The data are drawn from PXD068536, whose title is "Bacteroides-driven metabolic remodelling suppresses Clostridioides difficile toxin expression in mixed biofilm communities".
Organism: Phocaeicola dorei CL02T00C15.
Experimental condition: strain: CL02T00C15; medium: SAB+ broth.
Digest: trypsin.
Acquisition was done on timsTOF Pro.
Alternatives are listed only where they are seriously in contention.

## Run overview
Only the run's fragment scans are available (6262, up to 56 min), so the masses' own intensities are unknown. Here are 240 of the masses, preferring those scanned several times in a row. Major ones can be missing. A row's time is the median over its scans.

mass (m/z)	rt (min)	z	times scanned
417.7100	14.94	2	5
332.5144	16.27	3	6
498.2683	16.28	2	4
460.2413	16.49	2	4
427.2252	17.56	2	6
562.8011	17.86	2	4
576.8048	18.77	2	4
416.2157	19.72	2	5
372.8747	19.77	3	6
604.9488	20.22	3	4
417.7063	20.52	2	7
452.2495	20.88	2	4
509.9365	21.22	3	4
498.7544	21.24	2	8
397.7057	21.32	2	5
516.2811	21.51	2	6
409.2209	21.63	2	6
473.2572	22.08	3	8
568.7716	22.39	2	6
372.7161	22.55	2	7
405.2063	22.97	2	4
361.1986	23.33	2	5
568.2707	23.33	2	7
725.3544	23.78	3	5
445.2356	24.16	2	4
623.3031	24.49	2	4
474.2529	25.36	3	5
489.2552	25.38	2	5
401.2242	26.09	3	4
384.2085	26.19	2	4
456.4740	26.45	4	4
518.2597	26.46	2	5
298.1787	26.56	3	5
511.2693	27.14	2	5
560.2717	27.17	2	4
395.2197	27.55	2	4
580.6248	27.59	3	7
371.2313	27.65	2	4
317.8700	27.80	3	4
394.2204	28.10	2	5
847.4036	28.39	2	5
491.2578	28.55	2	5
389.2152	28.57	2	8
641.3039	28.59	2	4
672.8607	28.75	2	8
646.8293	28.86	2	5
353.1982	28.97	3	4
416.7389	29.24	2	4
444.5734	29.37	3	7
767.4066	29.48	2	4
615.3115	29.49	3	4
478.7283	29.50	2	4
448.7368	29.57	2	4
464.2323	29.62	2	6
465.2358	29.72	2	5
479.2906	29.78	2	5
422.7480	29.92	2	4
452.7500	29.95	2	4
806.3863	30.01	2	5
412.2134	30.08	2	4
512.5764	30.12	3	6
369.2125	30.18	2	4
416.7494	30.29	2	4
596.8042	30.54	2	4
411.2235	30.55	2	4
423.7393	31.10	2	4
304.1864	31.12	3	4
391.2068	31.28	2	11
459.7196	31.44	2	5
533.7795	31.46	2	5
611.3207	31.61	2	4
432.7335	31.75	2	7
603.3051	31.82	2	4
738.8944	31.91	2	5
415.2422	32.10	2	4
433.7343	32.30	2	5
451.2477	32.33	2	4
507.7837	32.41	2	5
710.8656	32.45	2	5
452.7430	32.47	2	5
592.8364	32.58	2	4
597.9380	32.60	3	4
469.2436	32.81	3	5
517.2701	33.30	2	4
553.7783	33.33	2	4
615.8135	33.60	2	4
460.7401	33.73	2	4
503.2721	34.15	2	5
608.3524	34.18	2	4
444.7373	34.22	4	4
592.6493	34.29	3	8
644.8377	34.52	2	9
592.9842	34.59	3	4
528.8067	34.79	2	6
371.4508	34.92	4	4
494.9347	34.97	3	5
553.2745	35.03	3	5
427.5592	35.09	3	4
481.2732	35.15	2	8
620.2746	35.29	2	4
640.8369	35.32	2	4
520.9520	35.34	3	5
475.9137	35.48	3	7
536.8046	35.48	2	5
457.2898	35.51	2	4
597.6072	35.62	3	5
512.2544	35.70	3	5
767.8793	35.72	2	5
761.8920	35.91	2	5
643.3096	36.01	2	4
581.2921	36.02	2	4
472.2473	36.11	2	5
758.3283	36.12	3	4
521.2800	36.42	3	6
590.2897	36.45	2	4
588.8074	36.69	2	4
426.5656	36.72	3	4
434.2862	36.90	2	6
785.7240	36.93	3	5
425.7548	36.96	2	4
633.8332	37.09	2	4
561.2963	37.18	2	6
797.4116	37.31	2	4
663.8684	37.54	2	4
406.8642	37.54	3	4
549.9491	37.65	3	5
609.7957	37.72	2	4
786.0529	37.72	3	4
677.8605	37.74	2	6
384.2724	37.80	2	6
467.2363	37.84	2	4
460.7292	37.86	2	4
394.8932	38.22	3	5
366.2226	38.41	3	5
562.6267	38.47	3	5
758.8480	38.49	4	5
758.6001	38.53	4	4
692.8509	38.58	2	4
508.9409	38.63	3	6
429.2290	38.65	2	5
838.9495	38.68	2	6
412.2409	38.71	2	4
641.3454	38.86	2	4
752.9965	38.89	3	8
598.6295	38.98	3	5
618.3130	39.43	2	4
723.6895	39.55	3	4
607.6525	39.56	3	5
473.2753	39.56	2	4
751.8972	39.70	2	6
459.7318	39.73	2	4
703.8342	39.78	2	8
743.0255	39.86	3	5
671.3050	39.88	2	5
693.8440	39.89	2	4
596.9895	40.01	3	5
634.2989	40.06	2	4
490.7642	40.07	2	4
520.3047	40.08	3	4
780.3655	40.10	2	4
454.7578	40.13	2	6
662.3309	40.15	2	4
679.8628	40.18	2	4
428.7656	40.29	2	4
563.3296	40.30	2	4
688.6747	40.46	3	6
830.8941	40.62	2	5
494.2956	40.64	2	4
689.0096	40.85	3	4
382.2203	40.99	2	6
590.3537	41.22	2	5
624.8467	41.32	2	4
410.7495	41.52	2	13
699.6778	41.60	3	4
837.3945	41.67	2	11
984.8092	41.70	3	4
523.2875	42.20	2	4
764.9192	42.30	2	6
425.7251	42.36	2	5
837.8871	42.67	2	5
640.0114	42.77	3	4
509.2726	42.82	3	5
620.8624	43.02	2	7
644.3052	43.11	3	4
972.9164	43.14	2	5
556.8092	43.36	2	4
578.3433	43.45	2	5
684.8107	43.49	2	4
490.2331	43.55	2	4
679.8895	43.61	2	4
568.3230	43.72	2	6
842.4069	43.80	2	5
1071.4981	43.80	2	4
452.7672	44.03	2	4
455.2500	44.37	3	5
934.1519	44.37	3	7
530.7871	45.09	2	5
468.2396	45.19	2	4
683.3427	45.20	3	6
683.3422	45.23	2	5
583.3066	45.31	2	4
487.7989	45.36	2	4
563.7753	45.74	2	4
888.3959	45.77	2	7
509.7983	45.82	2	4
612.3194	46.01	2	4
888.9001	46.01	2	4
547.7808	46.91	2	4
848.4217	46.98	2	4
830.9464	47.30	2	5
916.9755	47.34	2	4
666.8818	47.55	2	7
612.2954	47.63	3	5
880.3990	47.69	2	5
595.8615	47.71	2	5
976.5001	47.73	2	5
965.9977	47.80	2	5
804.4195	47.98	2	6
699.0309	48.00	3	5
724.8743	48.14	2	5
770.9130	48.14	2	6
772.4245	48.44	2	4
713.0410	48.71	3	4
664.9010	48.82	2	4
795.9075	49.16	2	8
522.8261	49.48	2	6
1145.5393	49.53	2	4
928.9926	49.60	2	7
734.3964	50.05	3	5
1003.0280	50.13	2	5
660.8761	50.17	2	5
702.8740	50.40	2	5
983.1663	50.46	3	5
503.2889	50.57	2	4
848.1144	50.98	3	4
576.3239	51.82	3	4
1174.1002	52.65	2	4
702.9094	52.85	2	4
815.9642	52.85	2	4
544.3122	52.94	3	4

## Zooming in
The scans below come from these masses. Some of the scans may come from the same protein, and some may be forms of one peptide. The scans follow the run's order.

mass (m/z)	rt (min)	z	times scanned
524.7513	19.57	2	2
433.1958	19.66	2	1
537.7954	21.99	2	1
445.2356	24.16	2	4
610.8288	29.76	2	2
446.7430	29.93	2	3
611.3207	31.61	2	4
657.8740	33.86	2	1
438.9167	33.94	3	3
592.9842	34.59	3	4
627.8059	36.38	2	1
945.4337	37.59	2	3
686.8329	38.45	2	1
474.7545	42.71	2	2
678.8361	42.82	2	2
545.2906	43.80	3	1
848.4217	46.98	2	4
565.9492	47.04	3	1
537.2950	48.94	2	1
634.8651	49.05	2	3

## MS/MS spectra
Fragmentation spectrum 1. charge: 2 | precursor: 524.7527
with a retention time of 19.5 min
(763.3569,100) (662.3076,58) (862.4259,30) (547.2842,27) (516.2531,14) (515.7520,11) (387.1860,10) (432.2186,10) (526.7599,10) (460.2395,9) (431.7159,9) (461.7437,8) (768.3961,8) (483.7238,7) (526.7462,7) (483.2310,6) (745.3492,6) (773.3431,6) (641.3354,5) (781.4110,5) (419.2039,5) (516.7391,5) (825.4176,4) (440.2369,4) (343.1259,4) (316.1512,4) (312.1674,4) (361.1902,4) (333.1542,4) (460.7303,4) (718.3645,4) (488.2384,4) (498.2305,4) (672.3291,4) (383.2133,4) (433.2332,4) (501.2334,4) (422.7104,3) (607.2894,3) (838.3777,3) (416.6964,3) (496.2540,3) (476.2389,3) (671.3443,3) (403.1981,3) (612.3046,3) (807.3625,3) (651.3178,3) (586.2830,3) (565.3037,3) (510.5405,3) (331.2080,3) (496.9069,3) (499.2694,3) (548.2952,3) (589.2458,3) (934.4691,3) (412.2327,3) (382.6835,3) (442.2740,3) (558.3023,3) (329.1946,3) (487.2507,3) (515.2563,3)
Fragment ions: 316.15 -> int VTD; 331.21 -> y3; 387.19 -> b4; 422.71 -> y8-H2O(2+); 431.72 -> y8(2+); 432.22 -> y8(2+) 13C; 547.28 -> y5; 589.25 -> b6; 662.31 -> y6; 745.35 -> y7-H2O; 763.36 -> y7; 862.43 -> y8
Candidate: GEVTDSEGVR (99%)
Source protein: TraQ conjugal transfer family protein (QNN11_07985, A0AA95HNC0)

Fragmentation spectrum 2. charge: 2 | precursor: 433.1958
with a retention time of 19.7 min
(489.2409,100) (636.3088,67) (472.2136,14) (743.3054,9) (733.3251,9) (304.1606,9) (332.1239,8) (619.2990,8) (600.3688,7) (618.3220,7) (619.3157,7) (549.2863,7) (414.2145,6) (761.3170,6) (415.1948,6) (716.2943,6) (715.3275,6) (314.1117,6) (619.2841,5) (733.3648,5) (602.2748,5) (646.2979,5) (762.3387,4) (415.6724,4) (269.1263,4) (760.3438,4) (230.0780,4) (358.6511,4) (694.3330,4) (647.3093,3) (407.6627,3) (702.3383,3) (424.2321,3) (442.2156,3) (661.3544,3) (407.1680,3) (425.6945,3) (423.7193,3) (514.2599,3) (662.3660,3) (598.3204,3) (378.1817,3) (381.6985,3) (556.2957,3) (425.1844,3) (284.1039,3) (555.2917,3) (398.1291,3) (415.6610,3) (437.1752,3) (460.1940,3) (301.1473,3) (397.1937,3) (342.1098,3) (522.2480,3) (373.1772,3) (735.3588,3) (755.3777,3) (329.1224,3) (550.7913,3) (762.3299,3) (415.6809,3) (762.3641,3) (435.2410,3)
Fragment ions: 230.08 -> b2; 304.16 -> y2; 414.21 -> y3-H2O; 415.19 -> y3-NH3; 472.21 -> y4-NH3; 489.24 -> y4; 619.28 -> y5-NH3; 636.31 -> y5; 733.33 -> y6-NH3
Candidate: DNFGQER (90%)
Source protein: TraQ conjugal transfer family protein (QNN11_07985, A0AA95HNC0)

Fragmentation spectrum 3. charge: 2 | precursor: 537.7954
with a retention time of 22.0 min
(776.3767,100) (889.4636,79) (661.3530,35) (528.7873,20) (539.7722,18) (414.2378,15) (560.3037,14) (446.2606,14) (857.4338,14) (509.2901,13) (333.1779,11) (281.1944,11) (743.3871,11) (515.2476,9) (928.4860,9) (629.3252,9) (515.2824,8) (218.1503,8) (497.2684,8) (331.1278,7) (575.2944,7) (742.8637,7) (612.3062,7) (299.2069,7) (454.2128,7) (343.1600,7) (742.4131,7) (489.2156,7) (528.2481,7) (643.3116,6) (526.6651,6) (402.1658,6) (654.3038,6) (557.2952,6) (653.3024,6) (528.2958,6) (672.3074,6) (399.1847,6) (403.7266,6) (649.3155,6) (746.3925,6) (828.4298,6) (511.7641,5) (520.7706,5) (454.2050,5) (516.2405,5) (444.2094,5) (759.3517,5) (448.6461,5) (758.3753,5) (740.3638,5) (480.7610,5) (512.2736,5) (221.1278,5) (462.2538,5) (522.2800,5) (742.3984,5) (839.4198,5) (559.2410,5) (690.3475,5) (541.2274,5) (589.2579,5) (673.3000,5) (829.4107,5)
Fragment ions: 218.15 -> y2; 281.19 -> b3-H2O; 299.21 -> b3; 331.13 -> int DTN; 333.18 -> y3; 343.16 -> int NLD; 414.24 -> b4; 444.21 -> int IDTN; 446.26 -> y4; 497.27 -> b5-H2O; 509.29 -> y9(2+); 515.28 -> b5; 528.79 -> p-H2O(2+); 560.30 -> y5; 612.31 -> b6-NH3; 629.33 -> b6; 661.35 -> y6; 742.41 -> b7; 758.38 -> y7-H2O; 759.35 -> y7-NH3; 776.38 -> y7; 839.42 -> b8-H2O; 857.43 -> b8; 889.46 -> y8; 928.49 -> b9
Candidate: GKIDTNLDAK (99%)
Source protein: Tetratricopeptide repeat protein (CE91St7_09010, A0AA37KDW6)

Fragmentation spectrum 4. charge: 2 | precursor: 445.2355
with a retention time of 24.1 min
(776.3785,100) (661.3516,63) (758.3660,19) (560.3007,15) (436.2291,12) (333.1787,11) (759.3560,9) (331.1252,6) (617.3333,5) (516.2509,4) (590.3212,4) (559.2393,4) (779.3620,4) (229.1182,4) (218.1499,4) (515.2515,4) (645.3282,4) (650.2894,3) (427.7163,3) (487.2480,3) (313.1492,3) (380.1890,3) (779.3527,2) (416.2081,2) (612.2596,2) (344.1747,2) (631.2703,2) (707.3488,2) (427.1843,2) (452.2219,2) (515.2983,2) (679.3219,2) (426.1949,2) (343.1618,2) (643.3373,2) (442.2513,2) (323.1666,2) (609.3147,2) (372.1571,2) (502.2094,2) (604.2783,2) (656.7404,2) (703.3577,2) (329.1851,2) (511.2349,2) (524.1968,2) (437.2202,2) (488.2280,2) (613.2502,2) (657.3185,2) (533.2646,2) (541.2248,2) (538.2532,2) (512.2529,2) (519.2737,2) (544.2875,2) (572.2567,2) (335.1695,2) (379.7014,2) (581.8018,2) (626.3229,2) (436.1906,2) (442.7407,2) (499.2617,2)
Relative to scan 3, this peptide measures about 185.12 Da lighter. Recurring here: scan 3's y2, y3, y5, y6 and y7. Shifted by that mass: that scan's b4 to 229.12 (b2 here).
Fragment ions: 218.15 -> y2; 229.12 -> b2; 331.13 -> int DTN; 333.18 -> y3; 343.16 -> int NLD; 426.19 -> b4-H2O; 427.18 -> b4-NH3; 436.23 -> p-H2O(2+); 560.30 -> y5; 643.34 -> y6-H2O; 661.35 -> y6; 758.37 -> y7-H2O; 759.36 -> y7-NH3; 776.38 -> y7
Candidate: IDTNLDAK (99%)
Source protein: Tetratricopeptide repeat protein (CE91St7_09010, A0AA37KDW6)

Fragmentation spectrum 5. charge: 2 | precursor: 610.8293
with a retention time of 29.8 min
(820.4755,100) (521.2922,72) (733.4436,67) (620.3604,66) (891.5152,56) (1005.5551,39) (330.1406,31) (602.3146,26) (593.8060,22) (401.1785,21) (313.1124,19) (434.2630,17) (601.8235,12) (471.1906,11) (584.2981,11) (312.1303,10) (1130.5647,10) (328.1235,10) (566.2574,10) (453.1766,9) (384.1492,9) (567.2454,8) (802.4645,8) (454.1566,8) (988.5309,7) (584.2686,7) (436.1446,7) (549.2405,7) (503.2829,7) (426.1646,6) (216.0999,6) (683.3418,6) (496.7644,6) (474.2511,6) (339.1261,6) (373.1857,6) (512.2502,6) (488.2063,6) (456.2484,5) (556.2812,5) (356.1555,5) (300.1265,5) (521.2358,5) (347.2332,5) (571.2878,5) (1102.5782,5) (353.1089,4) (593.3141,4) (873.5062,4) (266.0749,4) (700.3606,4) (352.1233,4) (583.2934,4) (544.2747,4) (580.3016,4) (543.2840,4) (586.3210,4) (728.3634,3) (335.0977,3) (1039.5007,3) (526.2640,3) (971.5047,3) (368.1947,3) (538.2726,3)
Fragment ions: 216.10 -> b2; 312.13 -> b3-H2O; 313.11 -> b3-NH3; 330.14 -> b3; 347.23 -> y3; 373.19 -> a4; 384.15 -> b4-NH3; 401.18 -> b4; 434.26 -> y4; 488.21 -> b5; 503.28 -> y10(2+); 521.29 -> y5; 584.27 -> b6-NH3; 601.82 -> p-H2O(2+); 602.31 -> p-NH3(2+); 620.36 -> y6; 683.34 -> b7-NH3; 700.36 -> b7; 733.44 -> y7; 802.46 -> y8-H2O; 820.48 -> y8; 873.51 -> y9-H2O; 891.52 -> y9; 988.53 -> y10-NH3; 1005.56 -> y10; 1102.58 -> y11-NH3
Candidate: TNNASLVSSSIK (99%)
Source protein: Tetratricopeptide repeat protein (CE91St7_09010, A0AA37KDW6)

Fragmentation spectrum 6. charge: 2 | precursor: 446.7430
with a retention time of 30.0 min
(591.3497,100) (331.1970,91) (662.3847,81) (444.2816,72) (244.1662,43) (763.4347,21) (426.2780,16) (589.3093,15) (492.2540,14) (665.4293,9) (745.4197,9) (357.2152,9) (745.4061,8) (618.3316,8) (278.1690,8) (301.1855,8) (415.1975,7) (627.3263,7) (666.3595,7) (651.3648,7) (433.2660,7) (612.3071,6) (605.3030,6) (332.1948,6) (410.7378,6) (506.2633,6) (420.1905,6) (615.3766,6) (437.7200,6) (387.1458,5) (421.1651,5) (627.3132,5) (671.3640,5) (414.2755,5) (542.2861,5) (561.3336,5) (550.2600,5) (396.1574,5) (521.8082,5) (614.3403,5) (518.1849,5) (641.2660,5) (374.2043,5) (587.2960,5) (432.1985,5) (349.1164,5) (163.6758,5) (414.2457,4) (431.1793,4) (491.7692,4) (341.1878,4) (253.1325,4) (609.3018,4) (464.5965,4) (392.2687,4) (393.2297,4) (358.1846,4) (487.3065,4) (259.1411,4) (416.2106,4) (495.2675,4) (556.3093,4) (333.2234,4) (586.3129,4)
Fragment ions: 244.17 -> y2; 331.20 -> y3; 332.19 -> int AFI; 444.28 -> y4; 591.35 -> y5; 662.38 -> y6; 745.42 -> y7-H2O; 763.43 -> y7
Candidate: ETAFISPK (99%)
Source protein: DUF4252 domain-containing protein (CE91St7_07630, A0A076IUE9)

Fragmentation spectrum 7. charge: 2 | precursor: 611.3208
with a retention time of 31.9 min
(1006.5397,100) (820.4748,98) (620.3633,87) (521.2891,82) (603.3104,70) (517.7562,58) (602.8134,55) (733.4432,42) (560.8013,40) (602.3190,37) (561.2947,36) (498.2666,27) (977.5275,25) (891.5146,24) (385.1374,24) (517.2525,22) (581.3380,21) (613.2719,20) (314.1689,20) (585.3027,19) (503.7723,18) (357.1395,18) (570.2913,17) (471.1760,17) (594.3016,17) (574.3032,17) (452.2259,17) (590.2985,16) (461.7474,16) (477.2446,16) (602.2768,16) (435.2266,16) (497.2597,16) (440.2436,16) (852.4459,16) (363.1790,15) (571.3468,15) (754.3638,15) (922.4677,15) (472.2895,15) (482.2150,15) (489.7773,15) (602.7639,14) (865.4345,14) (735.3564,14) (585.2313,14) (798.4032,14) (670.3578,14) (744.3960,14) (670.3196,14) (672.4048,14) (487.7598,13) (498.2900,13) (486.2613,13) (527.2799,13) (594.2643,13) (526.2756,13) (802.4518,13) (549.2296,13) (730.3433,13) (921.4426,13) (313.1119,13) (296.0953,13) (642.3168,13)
Against scan 5, this peptide measures about 0.98 Da heavier. The peaks in common include that scan's y5, y6, y7, y8 and y9. Moved by the same mass, divided by the ion's charge: that scan's y10 to 1006.54, y10(2+) to 503.77.
Fragment ions: 313.11 -> b3-H2O; 385.14 -> b4-NH3; 471.18 -> b5-H2O; 503.77 -> y10(2+); 521.29 -> y5; 560.80 -> y11(2+); 602.28 -> b6; 602.32 -> p-H2O(2+); 602.81 -> p-NH3(2+); 603.31 -> p-NH3(2+) 13C; 620.36 -> y6; 733.44 -> y7; 820.47 -> y8; 891.51 -> y9; 1006.54 -> y10
Candidate: TNN(deam)ASLVSSSIK (95%)
Source protein: Tetratricopeptide repeat protein (CE91St7_09010, A0AA37KDW6)

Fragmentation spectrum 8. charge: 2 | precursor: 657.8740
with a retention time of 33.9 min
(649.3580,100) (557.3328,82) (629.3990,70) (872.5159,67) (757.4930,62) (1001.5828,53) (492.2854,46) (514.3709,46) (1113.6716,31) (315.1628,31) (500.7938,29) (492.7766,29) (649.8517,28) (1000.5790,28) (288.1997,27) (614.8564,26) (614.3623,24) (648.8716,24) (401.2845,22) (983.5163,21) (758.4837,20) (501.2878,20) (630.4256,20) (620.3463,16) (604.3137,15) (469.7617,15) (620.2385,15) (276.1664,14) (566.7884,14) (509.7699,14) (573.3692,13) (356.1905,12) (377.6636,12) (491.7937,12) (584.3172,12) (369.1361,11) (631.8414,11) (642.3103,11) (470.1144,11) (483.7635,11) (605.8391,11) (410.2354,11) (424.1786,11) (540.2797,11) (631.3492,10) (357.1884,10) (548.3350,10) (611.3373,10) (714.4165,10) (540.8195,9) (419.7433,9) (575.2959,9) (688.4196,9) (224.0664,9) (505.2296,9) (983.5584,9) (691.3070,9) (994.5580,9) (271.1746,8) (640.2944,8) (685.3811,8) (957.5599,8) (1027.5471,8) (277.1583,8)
Fragment ions: 271.17 -> y2-NH3; 288.20 -> y2; 315.16 -> b3; 356.19 -> int NLQ; 401.28 -> y3; 491.79 -> y8-H2O(2+); 492.29 -> y8-NH3(2+); 500.79 -> y8(2+); 514.37 -> y4; 548.34 -> y9-H2O(2+); 557.33 -> y9(2+); 605.84 -> y10-NH3(2+); 614.36 -> y10(2+); 629.40 -> y5; 648.87 -> p-H2O(2+); 649.36 -> p-NH3(2+); 757.49 -> y6; 872.52 -> y7; 983.56 -> y8-NH3; 1000.58 -> y8; 1027.55 -> b9; 1113.67 -> y9
Candidate: SNLQDKDLILR (99%)
Source protein: Tetratricopeptide repeat protein (CE91St7_09010, A0AA37KDW6)

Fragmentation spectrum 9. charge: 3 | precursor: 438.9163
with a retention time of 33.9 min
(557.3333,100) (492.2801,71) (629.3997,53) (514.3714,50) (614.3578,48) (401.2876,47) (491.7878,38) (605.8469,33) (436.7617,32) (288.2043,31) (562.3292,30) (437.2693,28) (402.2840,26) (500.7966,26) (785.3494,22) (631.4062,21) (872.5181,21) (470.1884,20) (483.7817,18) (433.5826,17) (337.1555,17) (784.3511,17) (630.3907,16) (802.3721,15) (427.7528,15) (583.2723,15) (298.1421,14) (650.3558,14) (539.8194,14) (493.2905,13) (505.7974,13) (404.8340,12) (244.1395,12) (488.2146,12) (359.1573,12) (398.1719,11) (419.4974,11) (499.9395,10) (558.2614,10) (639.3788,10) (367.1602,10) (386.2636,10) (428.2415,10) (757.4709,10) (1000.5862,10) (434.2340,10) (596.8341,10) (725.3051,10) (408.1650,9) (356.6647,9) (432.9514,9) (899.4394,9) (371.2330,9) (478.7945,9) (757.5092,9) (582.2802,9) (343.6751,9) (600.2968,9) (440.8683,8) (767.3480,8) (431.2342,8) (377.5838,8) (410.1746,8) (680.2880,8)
The same neutral mass as scan 8, at another charge and at about the same time. Recurring here: scan 8's y3, y4, y5, y7, y8, y8(2+), y9(2+) and y10(2+).
Fragment ions: 288.20 -> y2; 298.14 -> b3-NH3; 343.68 -> b6(2+); 359.16 -> int DKD; 401.29 -> y3; 427.75 -> y7-H2O(2+); 436.76 -> y7(2+); 491.79 -> y8-H2O(2+); 492.28 -> y8-NH3(2+); 500.80 -> y8(2+); 514.37 -> y4; 557.33 -> y9(2+); 558.26 -> b5; 605.85 -> y10-NH3(2+); 614.36 -> y10(2+); 629.40 -> y5; 784.35 -> b7-NH3; 872.52 -> y7; 1000.59 -> y8
Candidate: SNLQDKDLILR (99%)
Source protein: Tetratricopeptide repeat protein (CE91St7_09010, A0AA37KDW6)

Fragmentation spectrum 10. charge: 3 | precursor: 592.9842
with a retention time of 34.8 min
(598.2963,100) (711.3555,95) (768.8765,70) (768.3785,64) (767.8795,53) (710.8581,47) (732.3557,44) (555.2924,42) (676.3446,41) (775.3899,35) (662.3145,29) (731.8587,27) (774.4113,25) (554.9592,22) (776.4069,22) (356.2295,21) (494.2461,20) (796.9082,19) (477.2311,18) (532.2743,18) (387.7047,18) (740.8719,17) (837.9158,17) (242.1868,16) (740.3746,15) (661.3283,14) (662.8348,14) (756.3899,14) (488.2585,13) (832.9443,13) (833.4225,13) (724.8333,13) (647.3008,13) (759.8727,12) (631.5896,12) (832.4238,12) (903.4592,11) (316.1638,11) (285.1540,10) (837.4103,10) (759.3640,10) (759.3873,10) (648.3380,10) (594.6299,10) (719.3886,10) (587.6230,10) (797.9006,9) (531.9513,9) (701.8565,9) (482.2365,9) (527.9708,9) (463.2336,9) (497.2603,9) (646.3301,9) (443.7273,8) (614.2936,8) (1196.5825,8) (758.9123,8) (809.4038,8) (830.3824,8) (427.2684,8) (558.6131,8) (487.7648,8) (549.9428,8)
Fragment ions: 387.70 -> y7-NH3(2+); 598.30 -> y11(2+); 676.34 -> b13(2+); 731.86 -> y14-NH3(2+); 732.36 -> y14-NH3(2+) 13C; 740.37 -> y14(2+); 740.87 -> y14(2+) 13C; 796.91 -> y15(2+); 832.42 -> y16(2+)
Candidate: IAIQGVPGSYHDIAAHK (90%)
Source protein: prephenate dehydratase (CE91St7_24000, A0A076INN0)

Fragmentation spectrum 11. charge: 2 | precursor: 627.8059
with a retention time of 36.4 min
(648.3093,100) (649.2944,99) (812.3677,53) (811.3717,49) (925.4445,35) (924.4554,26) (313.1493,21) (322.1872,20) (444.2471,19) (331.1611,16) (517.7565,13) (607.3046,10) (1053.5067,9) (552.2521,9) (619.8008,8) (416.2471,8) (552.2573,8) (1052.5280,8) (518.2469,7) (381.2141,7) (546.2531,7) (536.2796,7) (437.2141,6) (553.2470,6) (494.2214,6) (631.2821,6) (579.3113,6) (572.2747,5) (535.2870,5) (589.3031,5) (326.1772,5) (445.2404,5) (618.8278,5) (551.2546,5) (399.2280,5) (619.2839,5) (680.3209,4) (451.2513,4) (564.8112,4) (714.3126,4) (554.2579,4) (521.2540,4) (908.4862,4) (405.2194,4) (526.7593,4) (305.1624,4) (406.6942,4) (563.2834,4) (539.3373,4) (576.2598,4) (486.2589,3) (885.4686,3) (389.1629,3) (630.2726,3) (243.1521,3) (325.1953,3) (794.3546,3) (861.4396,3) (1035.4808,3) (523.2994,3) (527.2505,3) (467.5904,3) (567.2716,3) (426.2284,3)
Fragment ions: 305.16 -> y2-NH3; 313.15 -> b3-H2O; 322.19 -> y2; 331.16 -> b3; 416.25 -> a4; 437.21 -> y3; 444.25 -> b4; 517.76 -> y8-H2O(2+); 518.25 -> y8-NH3(2+); 526.76 -> y8(2+); 551.25 -> y4; 579.31 -> a5; 589.30 -> b5-H2O; 607.30 -> b5; 631.28 -> y5-NH3; 648.31 -> y5; 811.37 -> y6; 924.46 -> y7; 1035.48 -> y8-NH3
Candidate: TTQLYPNDFR (99%)
Source protein: Tetratricopeptide repeat protein (CE91St7_09010, A0AA37KDW6)

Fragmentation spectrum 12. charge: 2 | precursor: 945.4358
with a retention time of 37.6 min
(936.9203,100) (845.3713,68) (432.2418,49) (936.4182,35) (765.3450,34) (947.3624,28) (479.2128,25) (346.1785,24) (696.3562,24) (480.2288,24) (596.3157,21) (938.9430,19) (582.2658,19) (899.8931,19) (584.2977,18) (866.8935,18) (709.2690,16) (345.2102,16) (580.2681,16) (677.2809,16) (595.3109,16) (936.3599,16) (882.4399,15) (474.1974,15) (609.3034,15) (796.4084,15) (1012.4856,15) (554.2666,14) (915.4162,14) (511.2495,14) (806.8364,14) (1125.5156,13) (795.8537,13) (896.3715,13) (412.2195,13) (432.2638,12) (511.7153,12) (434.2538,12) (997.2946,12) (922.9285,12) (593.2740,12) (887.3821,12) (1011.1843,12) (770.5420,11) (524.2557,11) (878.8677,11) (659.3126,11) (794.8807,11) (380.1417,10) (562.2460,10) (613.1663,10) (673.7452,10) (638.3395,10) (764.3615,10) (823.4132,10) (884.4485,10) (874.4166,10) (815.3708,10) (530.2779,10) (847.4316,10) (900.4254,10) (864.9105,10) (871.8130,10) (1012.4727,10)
Fragment ions: 345.21 -> y3; 346.18 -> b3-H2O; 380.14 -> int TYD; 432.24 -> y4; 479.21 -> b4; 554.27 -> y9-H2O(2+); 562.25 -> b5-H2O; 580.27 -> b5; 595.31 -> y5; 677.28 -> b6-NH3; 696.36 -> y6; 765.35 -> b7; 845.37 -> y14(2+); 882.44 -> y7; 887.38 -> y15-NH3(2+); 936.42 -> p-H2O(2+); 936.92 -> p-NH3(2+); 1125.52 -> y9
Candidate: VTYDTNANEWTYSPTK (99%)
Source protein: Uncharacterized protein (CE91St7_10100, A0AA37P130)

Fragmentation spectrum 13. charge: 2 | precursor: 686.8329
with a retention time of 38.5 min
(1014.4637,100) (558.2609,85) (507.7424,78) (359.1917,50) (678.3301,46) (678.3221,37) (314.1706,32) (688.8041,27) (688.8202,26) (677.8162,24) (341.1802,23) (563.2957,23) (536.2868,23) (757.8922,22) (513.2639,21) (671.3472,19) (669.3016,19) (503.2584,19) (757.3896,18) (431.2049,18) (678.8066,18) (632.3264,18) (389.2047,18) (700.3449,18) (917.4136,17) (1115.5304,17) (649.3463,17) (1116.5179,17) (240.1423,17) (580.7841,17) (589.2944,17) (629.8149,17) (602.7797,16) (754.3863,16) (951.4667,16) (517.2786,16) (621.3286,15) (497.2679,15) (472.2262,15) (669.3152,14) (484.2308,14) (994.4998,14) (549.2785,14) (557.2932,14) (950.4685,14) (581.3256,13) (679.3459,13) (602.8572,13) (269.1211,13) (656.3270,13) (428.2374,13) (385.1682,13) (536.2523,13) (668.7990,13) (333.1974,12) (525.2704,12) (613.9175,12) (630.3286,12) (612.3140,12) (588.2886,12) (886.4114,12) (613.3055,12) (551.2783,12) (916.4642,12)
Fragment ions: 341.18 -> b4-H2O; 359.19 -> b4; 507.74 -> y8(2+); 525.27 -> b6-H2O; 536.29 -> y4; 558.26 -> y9(2+); 677.82 -> p-H2O(2+); 678.32 -> p-NH3(2+); 917.41 -> y7; 950.47 -> y8-CH4SO; 951.47 -> y8-CH4SO 13C; 1014.46 -> y8; 1115.53 -> y9
Candidate: GTVTPSFM(ox)FNQK (90%)
Source protein: Uncharacterized protein (CE91St7_10100, A0AA37P130)

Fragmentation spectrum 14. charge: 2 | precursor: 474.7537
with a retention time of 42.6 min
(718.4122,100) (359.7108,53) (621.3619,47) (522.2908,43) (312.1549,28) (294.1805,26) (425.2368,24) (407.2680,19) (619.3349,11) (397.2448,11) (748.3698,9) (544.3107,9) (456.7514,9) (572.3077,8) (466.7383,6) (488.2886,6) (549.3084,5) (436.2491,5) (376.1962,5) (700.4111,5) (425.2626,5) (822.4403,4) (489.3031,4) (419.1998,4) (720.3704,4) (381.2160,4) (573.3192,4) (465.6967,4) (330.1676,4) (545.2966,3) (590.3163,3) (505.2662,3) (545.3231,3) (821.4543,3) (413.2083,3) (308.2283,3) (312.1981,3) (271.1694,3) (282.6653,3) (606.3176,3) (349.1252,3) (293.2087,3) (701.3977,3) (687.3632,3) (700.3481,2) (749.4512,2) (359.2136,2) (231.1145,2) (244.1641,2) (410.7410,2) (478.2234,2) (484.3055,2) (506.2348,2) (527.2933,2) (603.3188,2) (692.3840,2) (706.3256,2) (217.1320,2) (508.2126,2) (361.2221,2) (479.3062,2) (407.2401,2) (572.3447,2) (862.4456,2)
Fragment ions: 294.18 -> y2; 312.15 -> int PVD; 359.71 -> y6(2+); 407.27 -> y3; 425.24 -> int PVDL; 505.27 -> y4-NH3; 522.29 -> y4; 572.31 -> int PVDLF; 621.36 -> y5; 700.41 -> y6-H2O; 701.40 -> y6-NH3; 718.41 -> y6
Candidate: ETPVDLFK (99%)
Source protein: Uncharacterized protein (CE91St7_10100, A0AA37P130)

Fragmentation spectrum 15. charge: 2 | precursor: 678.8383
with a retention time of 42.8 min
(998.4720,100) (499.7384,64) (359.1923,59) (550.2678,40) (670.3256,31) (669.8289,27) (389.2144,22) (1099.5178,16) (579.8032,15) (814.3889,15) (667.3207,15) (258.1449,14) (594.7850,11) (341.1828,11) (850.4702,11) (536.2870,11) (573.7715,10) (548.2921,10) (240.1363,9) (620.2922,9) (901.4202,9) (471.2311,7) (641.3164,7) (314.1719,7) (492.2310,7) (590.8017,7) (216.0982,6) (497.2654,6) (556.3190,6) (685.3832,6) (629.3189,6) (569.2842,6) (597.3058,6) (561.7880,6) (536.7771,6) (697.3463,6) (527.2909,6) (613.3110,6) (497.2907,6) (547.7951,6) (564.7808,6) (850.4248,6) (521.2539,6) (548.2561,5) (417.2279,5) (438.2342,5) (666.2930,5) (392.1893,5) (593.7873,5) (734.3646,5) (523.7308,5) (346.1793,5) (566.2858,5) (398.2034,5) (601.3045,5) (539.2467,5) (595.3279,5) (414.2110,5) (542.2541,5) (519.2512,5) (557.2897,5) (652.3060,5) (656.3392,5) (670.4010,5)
Relative to scan 13, this peptide measures about 15.99 Da lighter. Recurring here: scan 13's b4 and y4. Moved by the same mass, divided by the ion's charge: that scan's y7 to 901.42, y8 to 998.47, y8(2+) to 499.74, y9 to 1099.52, y9(2+) to 550.27.
Fragment ions: 240.14 -> b3-H2O; 258.14 -> b3; 341.18 -> b4-H2O; 359.19 -> b4; 389.21 -> y3; 438.23 -> b5-H2O; 499.74 -> y8(2+); 519.25 -> y4-NH3; 536.29 -> y4; 550.27 -> y9(2+); 590.80 -> y10-H2O(2+); 641.32 -> y11-H2O(2+); 667.32 -> y5; 669.83 -> p-H2O(2+); 670.33 -> p-NH3(2+); 814.39 -> y6; 901.42 -> y7; 998.47 -> y8; 1099.52 -> y9
Candidate: GTVTPSFMFNQK (99%)
Source protein: Uncharacterized protein (CE91St7_10100, A0AA37P130)

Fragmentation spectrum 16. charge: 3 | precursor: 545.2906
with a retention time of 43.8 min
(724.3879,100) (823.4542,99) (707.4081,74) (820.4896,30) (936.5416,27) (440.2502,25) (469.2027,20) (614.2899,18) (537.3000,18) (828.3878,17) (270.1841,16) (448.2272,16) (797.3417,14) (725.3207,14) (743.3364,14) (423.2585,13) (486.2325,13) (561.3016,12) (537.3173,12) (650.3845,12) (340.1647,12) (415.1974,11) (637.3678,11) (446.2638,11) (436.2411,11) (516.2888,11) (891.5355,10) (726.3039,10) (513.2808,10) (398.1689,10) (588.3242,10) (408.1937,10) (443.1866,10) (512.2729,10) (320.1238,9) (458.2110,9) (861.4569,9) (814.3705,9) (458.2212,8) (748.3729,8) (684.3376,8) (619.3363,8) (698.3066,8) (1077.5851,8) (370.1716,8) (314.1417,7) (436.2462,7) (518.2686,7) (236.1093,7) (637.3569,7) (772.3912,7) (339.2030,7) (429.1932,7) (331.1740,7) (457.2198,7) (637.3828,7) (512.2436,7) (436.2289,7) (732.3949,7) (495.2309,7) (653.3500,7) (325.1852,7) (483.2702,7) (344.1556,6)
Fragment ions: 344.16 -> int TGAN; 398.17 -> b5-NH3; 415.20 -> b5; 423.26 -> y3; 446.26 -> y8(2+); 469.20 -> b6-NH3; 486.23 -> b6; 614.29 -> b8; 650.38 -> y5; 707.41 -> y6; 725.32 -> b9-H2O; 726.30 -> b9-NH3; 743.34 -> b9; 797.34 -> b10-NH3; 814.37 -> b10; 820.49 -> y7; 891.54 -> y8; 1077.59 -> y10
Candidate: ATGANAAGEALGNLYIK (99%)
Source protein: Tetratricopeptide repeat protein (CE91St7_09010, A0AA37KDW6)

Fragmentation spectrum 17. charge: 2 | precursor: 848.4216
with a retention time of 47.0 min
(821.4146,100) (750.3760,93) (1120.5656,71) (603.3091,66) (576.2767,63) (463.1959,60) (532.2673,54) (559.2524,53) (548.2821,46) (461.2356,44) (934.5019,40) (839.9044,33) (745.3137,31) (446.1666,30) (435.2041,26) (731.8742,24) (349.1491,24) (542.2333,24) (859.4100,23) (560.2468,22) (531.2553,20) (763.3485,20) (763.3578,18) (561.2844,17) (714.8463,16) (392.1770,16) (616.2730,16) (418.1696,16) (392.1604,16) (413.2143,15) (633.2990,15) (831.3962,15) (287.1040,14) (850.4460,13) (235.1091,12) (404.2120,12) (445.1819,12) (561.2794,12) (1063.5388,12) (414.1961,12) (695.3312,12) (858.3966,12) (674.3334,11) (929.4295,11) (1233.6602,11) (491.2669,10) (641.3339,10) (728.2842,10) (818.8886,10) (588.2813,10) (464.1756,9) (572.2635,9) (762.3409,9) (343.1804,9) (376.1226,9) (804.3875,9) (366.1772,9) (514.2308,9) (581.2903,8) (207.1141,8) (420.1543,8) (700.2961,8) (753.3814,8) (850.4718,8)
Fragment ions: 207.11 -> a2; 235.11 -> b2; 349.15 -> b3; 404.21 -> y4; 414.20 -> int NLGE; 445.18 -> b4-H2O; 446.17 -> b4-NH3; 461.24 -> y5; 463.20 -> b4; 532.27 -> y6; 548.28 -> a5; 559.25 -> b5-NH3; 576.28 -> b5; 603.31 -> y7; 616.27 -> b6-NH3; 633.30 -> b6; 745.31 -> b7-NH3; 750.38 -> y8; 762.34 -> b7; 804.39 -> y9-NH3; 821.41 -> y9; 839.90 -> p-NH3(2+); 858.40 -> b8-NH3; 929.43 -> b9-NH3; 934.50 -> y10; 1063.54 -> y11; 1120.57 -> y12; 1233.66 -> y13
Candidate: AYNNLGELAFAAGDAAK (99%)
Source protein: Tetratricopeptide repeat protein (CE91St7_09010, A0AA37KDW6)

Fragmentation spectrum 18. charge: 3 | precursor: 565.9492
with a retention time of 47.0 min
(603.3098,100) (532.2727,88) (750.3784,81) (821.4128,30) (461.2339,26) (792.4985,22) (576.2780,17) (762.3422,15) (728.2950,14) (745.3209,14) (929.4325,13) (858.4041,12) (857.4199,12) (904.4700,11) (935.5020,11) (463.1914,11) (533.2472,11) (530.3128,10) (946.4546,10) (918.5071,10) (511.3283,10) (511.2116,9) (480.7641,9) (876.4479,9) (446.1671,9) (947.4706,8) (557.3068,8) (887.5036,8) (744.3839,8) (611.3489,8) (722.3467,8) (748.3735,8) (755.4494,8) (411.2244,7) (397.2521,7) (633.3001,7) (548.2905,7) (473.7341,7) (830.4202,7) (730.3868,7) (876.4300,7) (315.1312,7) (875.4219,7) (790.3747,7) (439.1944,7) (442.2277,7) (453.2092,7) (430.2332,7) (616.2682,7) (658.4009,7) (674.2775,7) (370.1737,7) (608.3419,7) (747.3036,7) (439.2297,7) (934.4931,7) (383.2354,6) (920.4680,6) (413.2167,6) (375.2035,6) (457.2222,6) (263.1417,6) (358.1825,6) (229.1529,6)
Same neutral mass as scan 17, at another charge and at about the same time. The peaks in common include that scan's b6, b7, y5, y6, y7, y8, y9 and y10.
Fragment ions: 315.13 -> int AAGD; 446.17 -> b4-NH3; 461.23 -> y5; 463.19 -> b4; 532.27 -> y6; 576.28 -> b5; 603.31 -> y7; 616.27 -> b6-NH3; 633.30 -> b6; 745.32 -> b7-NH3; 750.38 -> y8; 762.34 -> b7; 821.41 -> y9; 857.42 -> b8-H2O; 858.40 -> b8-NH3; 875.42 -> b8; 876.43 -> b8 13C; 929.43 -> b9-NH3; 934.49 -> y10; 946.45 -> b9
Candidate: AYNNLGELAFAAGDAAK (99%)
Source protein: Tetratricopeptide repeat protein (CE91St7_09010, A0AA37KDW6)

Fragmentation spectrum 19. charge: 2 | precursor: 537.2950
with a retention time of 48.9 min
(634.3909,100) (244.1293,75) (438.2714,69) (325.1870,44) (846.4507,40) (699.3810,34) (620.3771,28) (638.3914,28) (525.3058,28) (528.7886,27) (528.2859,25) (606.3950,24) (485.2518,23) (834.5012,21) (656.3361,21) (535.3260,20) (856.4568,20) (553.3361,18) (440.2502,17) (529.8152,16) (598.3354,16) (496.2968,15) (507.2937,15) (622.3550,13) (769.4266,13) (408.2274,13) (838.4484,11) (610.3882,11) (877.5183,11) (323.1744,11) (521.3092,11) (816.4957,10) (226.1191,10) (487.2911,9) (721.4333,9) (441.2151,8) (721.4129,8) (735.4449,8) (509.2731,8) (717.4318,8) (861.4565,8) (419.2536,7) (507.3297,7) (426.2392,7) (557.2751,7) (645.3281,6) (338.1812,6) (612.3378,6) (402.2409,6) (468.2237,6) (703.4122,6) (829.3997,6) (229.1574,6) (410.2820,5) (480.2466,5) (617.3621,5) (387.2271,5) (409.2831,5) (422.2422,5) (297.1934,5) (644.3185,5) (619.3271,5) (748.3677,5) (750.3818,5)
Fragment ions: 338.18 -> y2; 468.22 -> y3-NH3; 485.25 -> y3; 528.29 -> p-H2O(2+); 528.79 -> p-H2O(2+) 13C; 598.34 -> y4; 699.38 -> y5; 846.45 -> y6
Candidate: QVFTLFYR (99%)
Source protein: TraQ conjugal transfer family protein (QNN11_07985, A0AA95HNC0)

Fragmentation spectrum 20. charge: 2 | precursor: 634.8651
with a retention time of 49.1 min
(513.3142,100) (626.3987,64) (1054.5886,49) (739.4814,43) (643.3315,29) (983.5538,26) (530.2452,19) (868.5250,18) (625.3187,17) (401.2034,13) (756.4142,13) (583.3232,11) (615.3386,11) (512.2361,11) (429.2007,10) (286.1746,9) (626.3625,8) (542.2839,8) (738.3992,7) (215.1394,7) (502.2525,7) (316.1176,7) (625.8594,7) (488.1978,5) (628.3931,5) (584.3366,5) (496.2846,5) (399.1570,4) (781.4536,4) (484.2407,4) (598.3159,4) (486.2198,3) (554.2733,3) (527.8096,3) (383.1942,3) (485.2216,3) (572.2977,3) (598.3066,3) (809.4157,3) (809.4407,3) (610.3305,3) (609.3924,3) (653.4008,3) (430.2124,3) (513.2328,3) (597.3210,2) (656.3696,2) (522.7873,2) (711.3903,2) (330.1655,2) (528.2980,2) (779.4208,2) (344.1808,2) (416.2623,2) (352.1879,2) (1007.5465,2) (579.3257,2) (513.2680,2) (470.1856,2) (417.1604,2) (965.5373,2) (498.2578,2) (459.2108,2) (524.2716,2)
Fragment ions: 215.14 -> b2; 286.17 -> b3; 383.19 -> b4-H2O; 401.20 -> b4; 416.26 -> y3; 429.20 -> int LADE; 496.28 -> y4-NH3; 502.25 -> a5; 512.24 -> b5-H2O; 513.31 -> y4; 530.25 -> b5; 584.34 -> y10(2+); 615.34 -> a6; 625.32 -> b6-H2O; 625.86 -> p-H2O(2+); 626.36 -> p-H2O(2+) 13C; 626.40 -> y5; 643.33 -> b6; 738.40 -> b7-H2O; 739.48 -> y6; 756.41 -> b7; 868.53 -> y7; 965.54 -> y8-H2O; 983.55 -> y8; 1054.59 -> y9
Candidate: TLADEILPQLR (99%)
Source protein: Tetratricopeptide repeat protein (CE91St7_09010, A0AA37KDW6)

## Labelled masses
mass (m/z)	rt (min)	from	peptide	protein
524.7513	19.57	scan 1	GEVTDSEGVR	TraQ conjugal transfer family protein (A0AA95HNC0)
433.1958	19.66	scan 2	DNFGQER	TraQ conjugal transfer family protein (A0AA95HNC0)
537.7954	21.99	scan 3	GKIDTNLDAK	Tetratricopeptide repeat protein (A0AA37KDW6)
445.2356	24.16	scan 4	IDTNLDAK	Tetratricopeptide repeat protein (A0AA37KDW6)
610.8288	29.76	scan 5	TNNASLVSSSIK	Tetratricopeptide repeat protein (A0AA37KDW6)
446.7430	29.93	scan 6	ETAFISPK	DUF4252 domain-containing protein (A0A076IUE9)
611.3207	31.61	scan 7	TNN(deam)ASLVSSSIK	Tetratricopeptide repeat protein (A0AA37KDW6)
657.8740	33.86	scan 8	SNLQDKDLILR	Tetratricopeptide repeat protein (A0AA37KDW6)
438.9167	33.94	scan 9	SNLQDKDLILR	Tetratricopeptide repeat protein (A0AA37KDW6)
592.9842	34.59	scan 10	IAIQGVPGSYHDIAAHK	prephenate dehydratase (A0A076INN0)
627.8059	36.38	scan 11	TTQLYPNDFR	Tetratricopeptide repeat protein (A0AA37KDW6)
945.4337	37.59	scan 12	VTYDTNANEWTYSPTK	Uncharacterized protein (A0AA37P130)
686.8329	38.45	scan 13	GTVTPSFM(ox)FNQK	Uncharacterized protein (A0AA37P130)
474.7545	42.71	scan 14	ETPVDLFK	Uncharacterized protein (A0AA37P130)
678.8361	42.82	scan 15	GTVTPSFMFNQK	Uncharacterized protein (A0AA37P130)
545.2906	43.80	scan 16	ATGANAAGEALGNLYIK	Tetratricopeptide repeat protein (A0AA37KDW6)
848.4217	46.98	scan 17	AYNNLGELAFAAGDAAK	Tetratricopeptide repeat protein (A0AA37KDW6)
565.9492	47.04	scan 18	AYNNLGELAFAAGDAAK	Tetratricopeptide repeat protein (A0AA37KDW6)
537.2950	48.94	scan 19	QVFTLFYR	TraQ conjugal transfer family protein (A0AA95HNC0)
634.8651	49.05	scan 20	TLADEILPQLR	Tetratricopeptide repeat protein (A0AA37KDW6)

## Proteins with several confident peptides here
- Scans 1, 2 and 19: 3 peptides of TraQ conjugal transfer family protein (QNN11_07985, A0AA95HNC0). These scans cover residues 78-87, 110-117 and 132-138 of its 153 residues.
- Scans 3, 4, 5, 7, 8, 9, 11, 16, 17, 18 and 20: 8 peptides of Tetratricopeptide repeat protein (CE91St7_09010, A0AA37KDW6). These scans cover residues 256-265, 281-291, 315-325, 379-405, 447-463 and 520-531 of its 558 residues.
- Scans 12, 13, 14 and 15: 3 peptides of Uncharacterized protein (CE91St7_10100, A0AA37P130). These scans cover residues 83-110 and 303-310 of its 415 residues.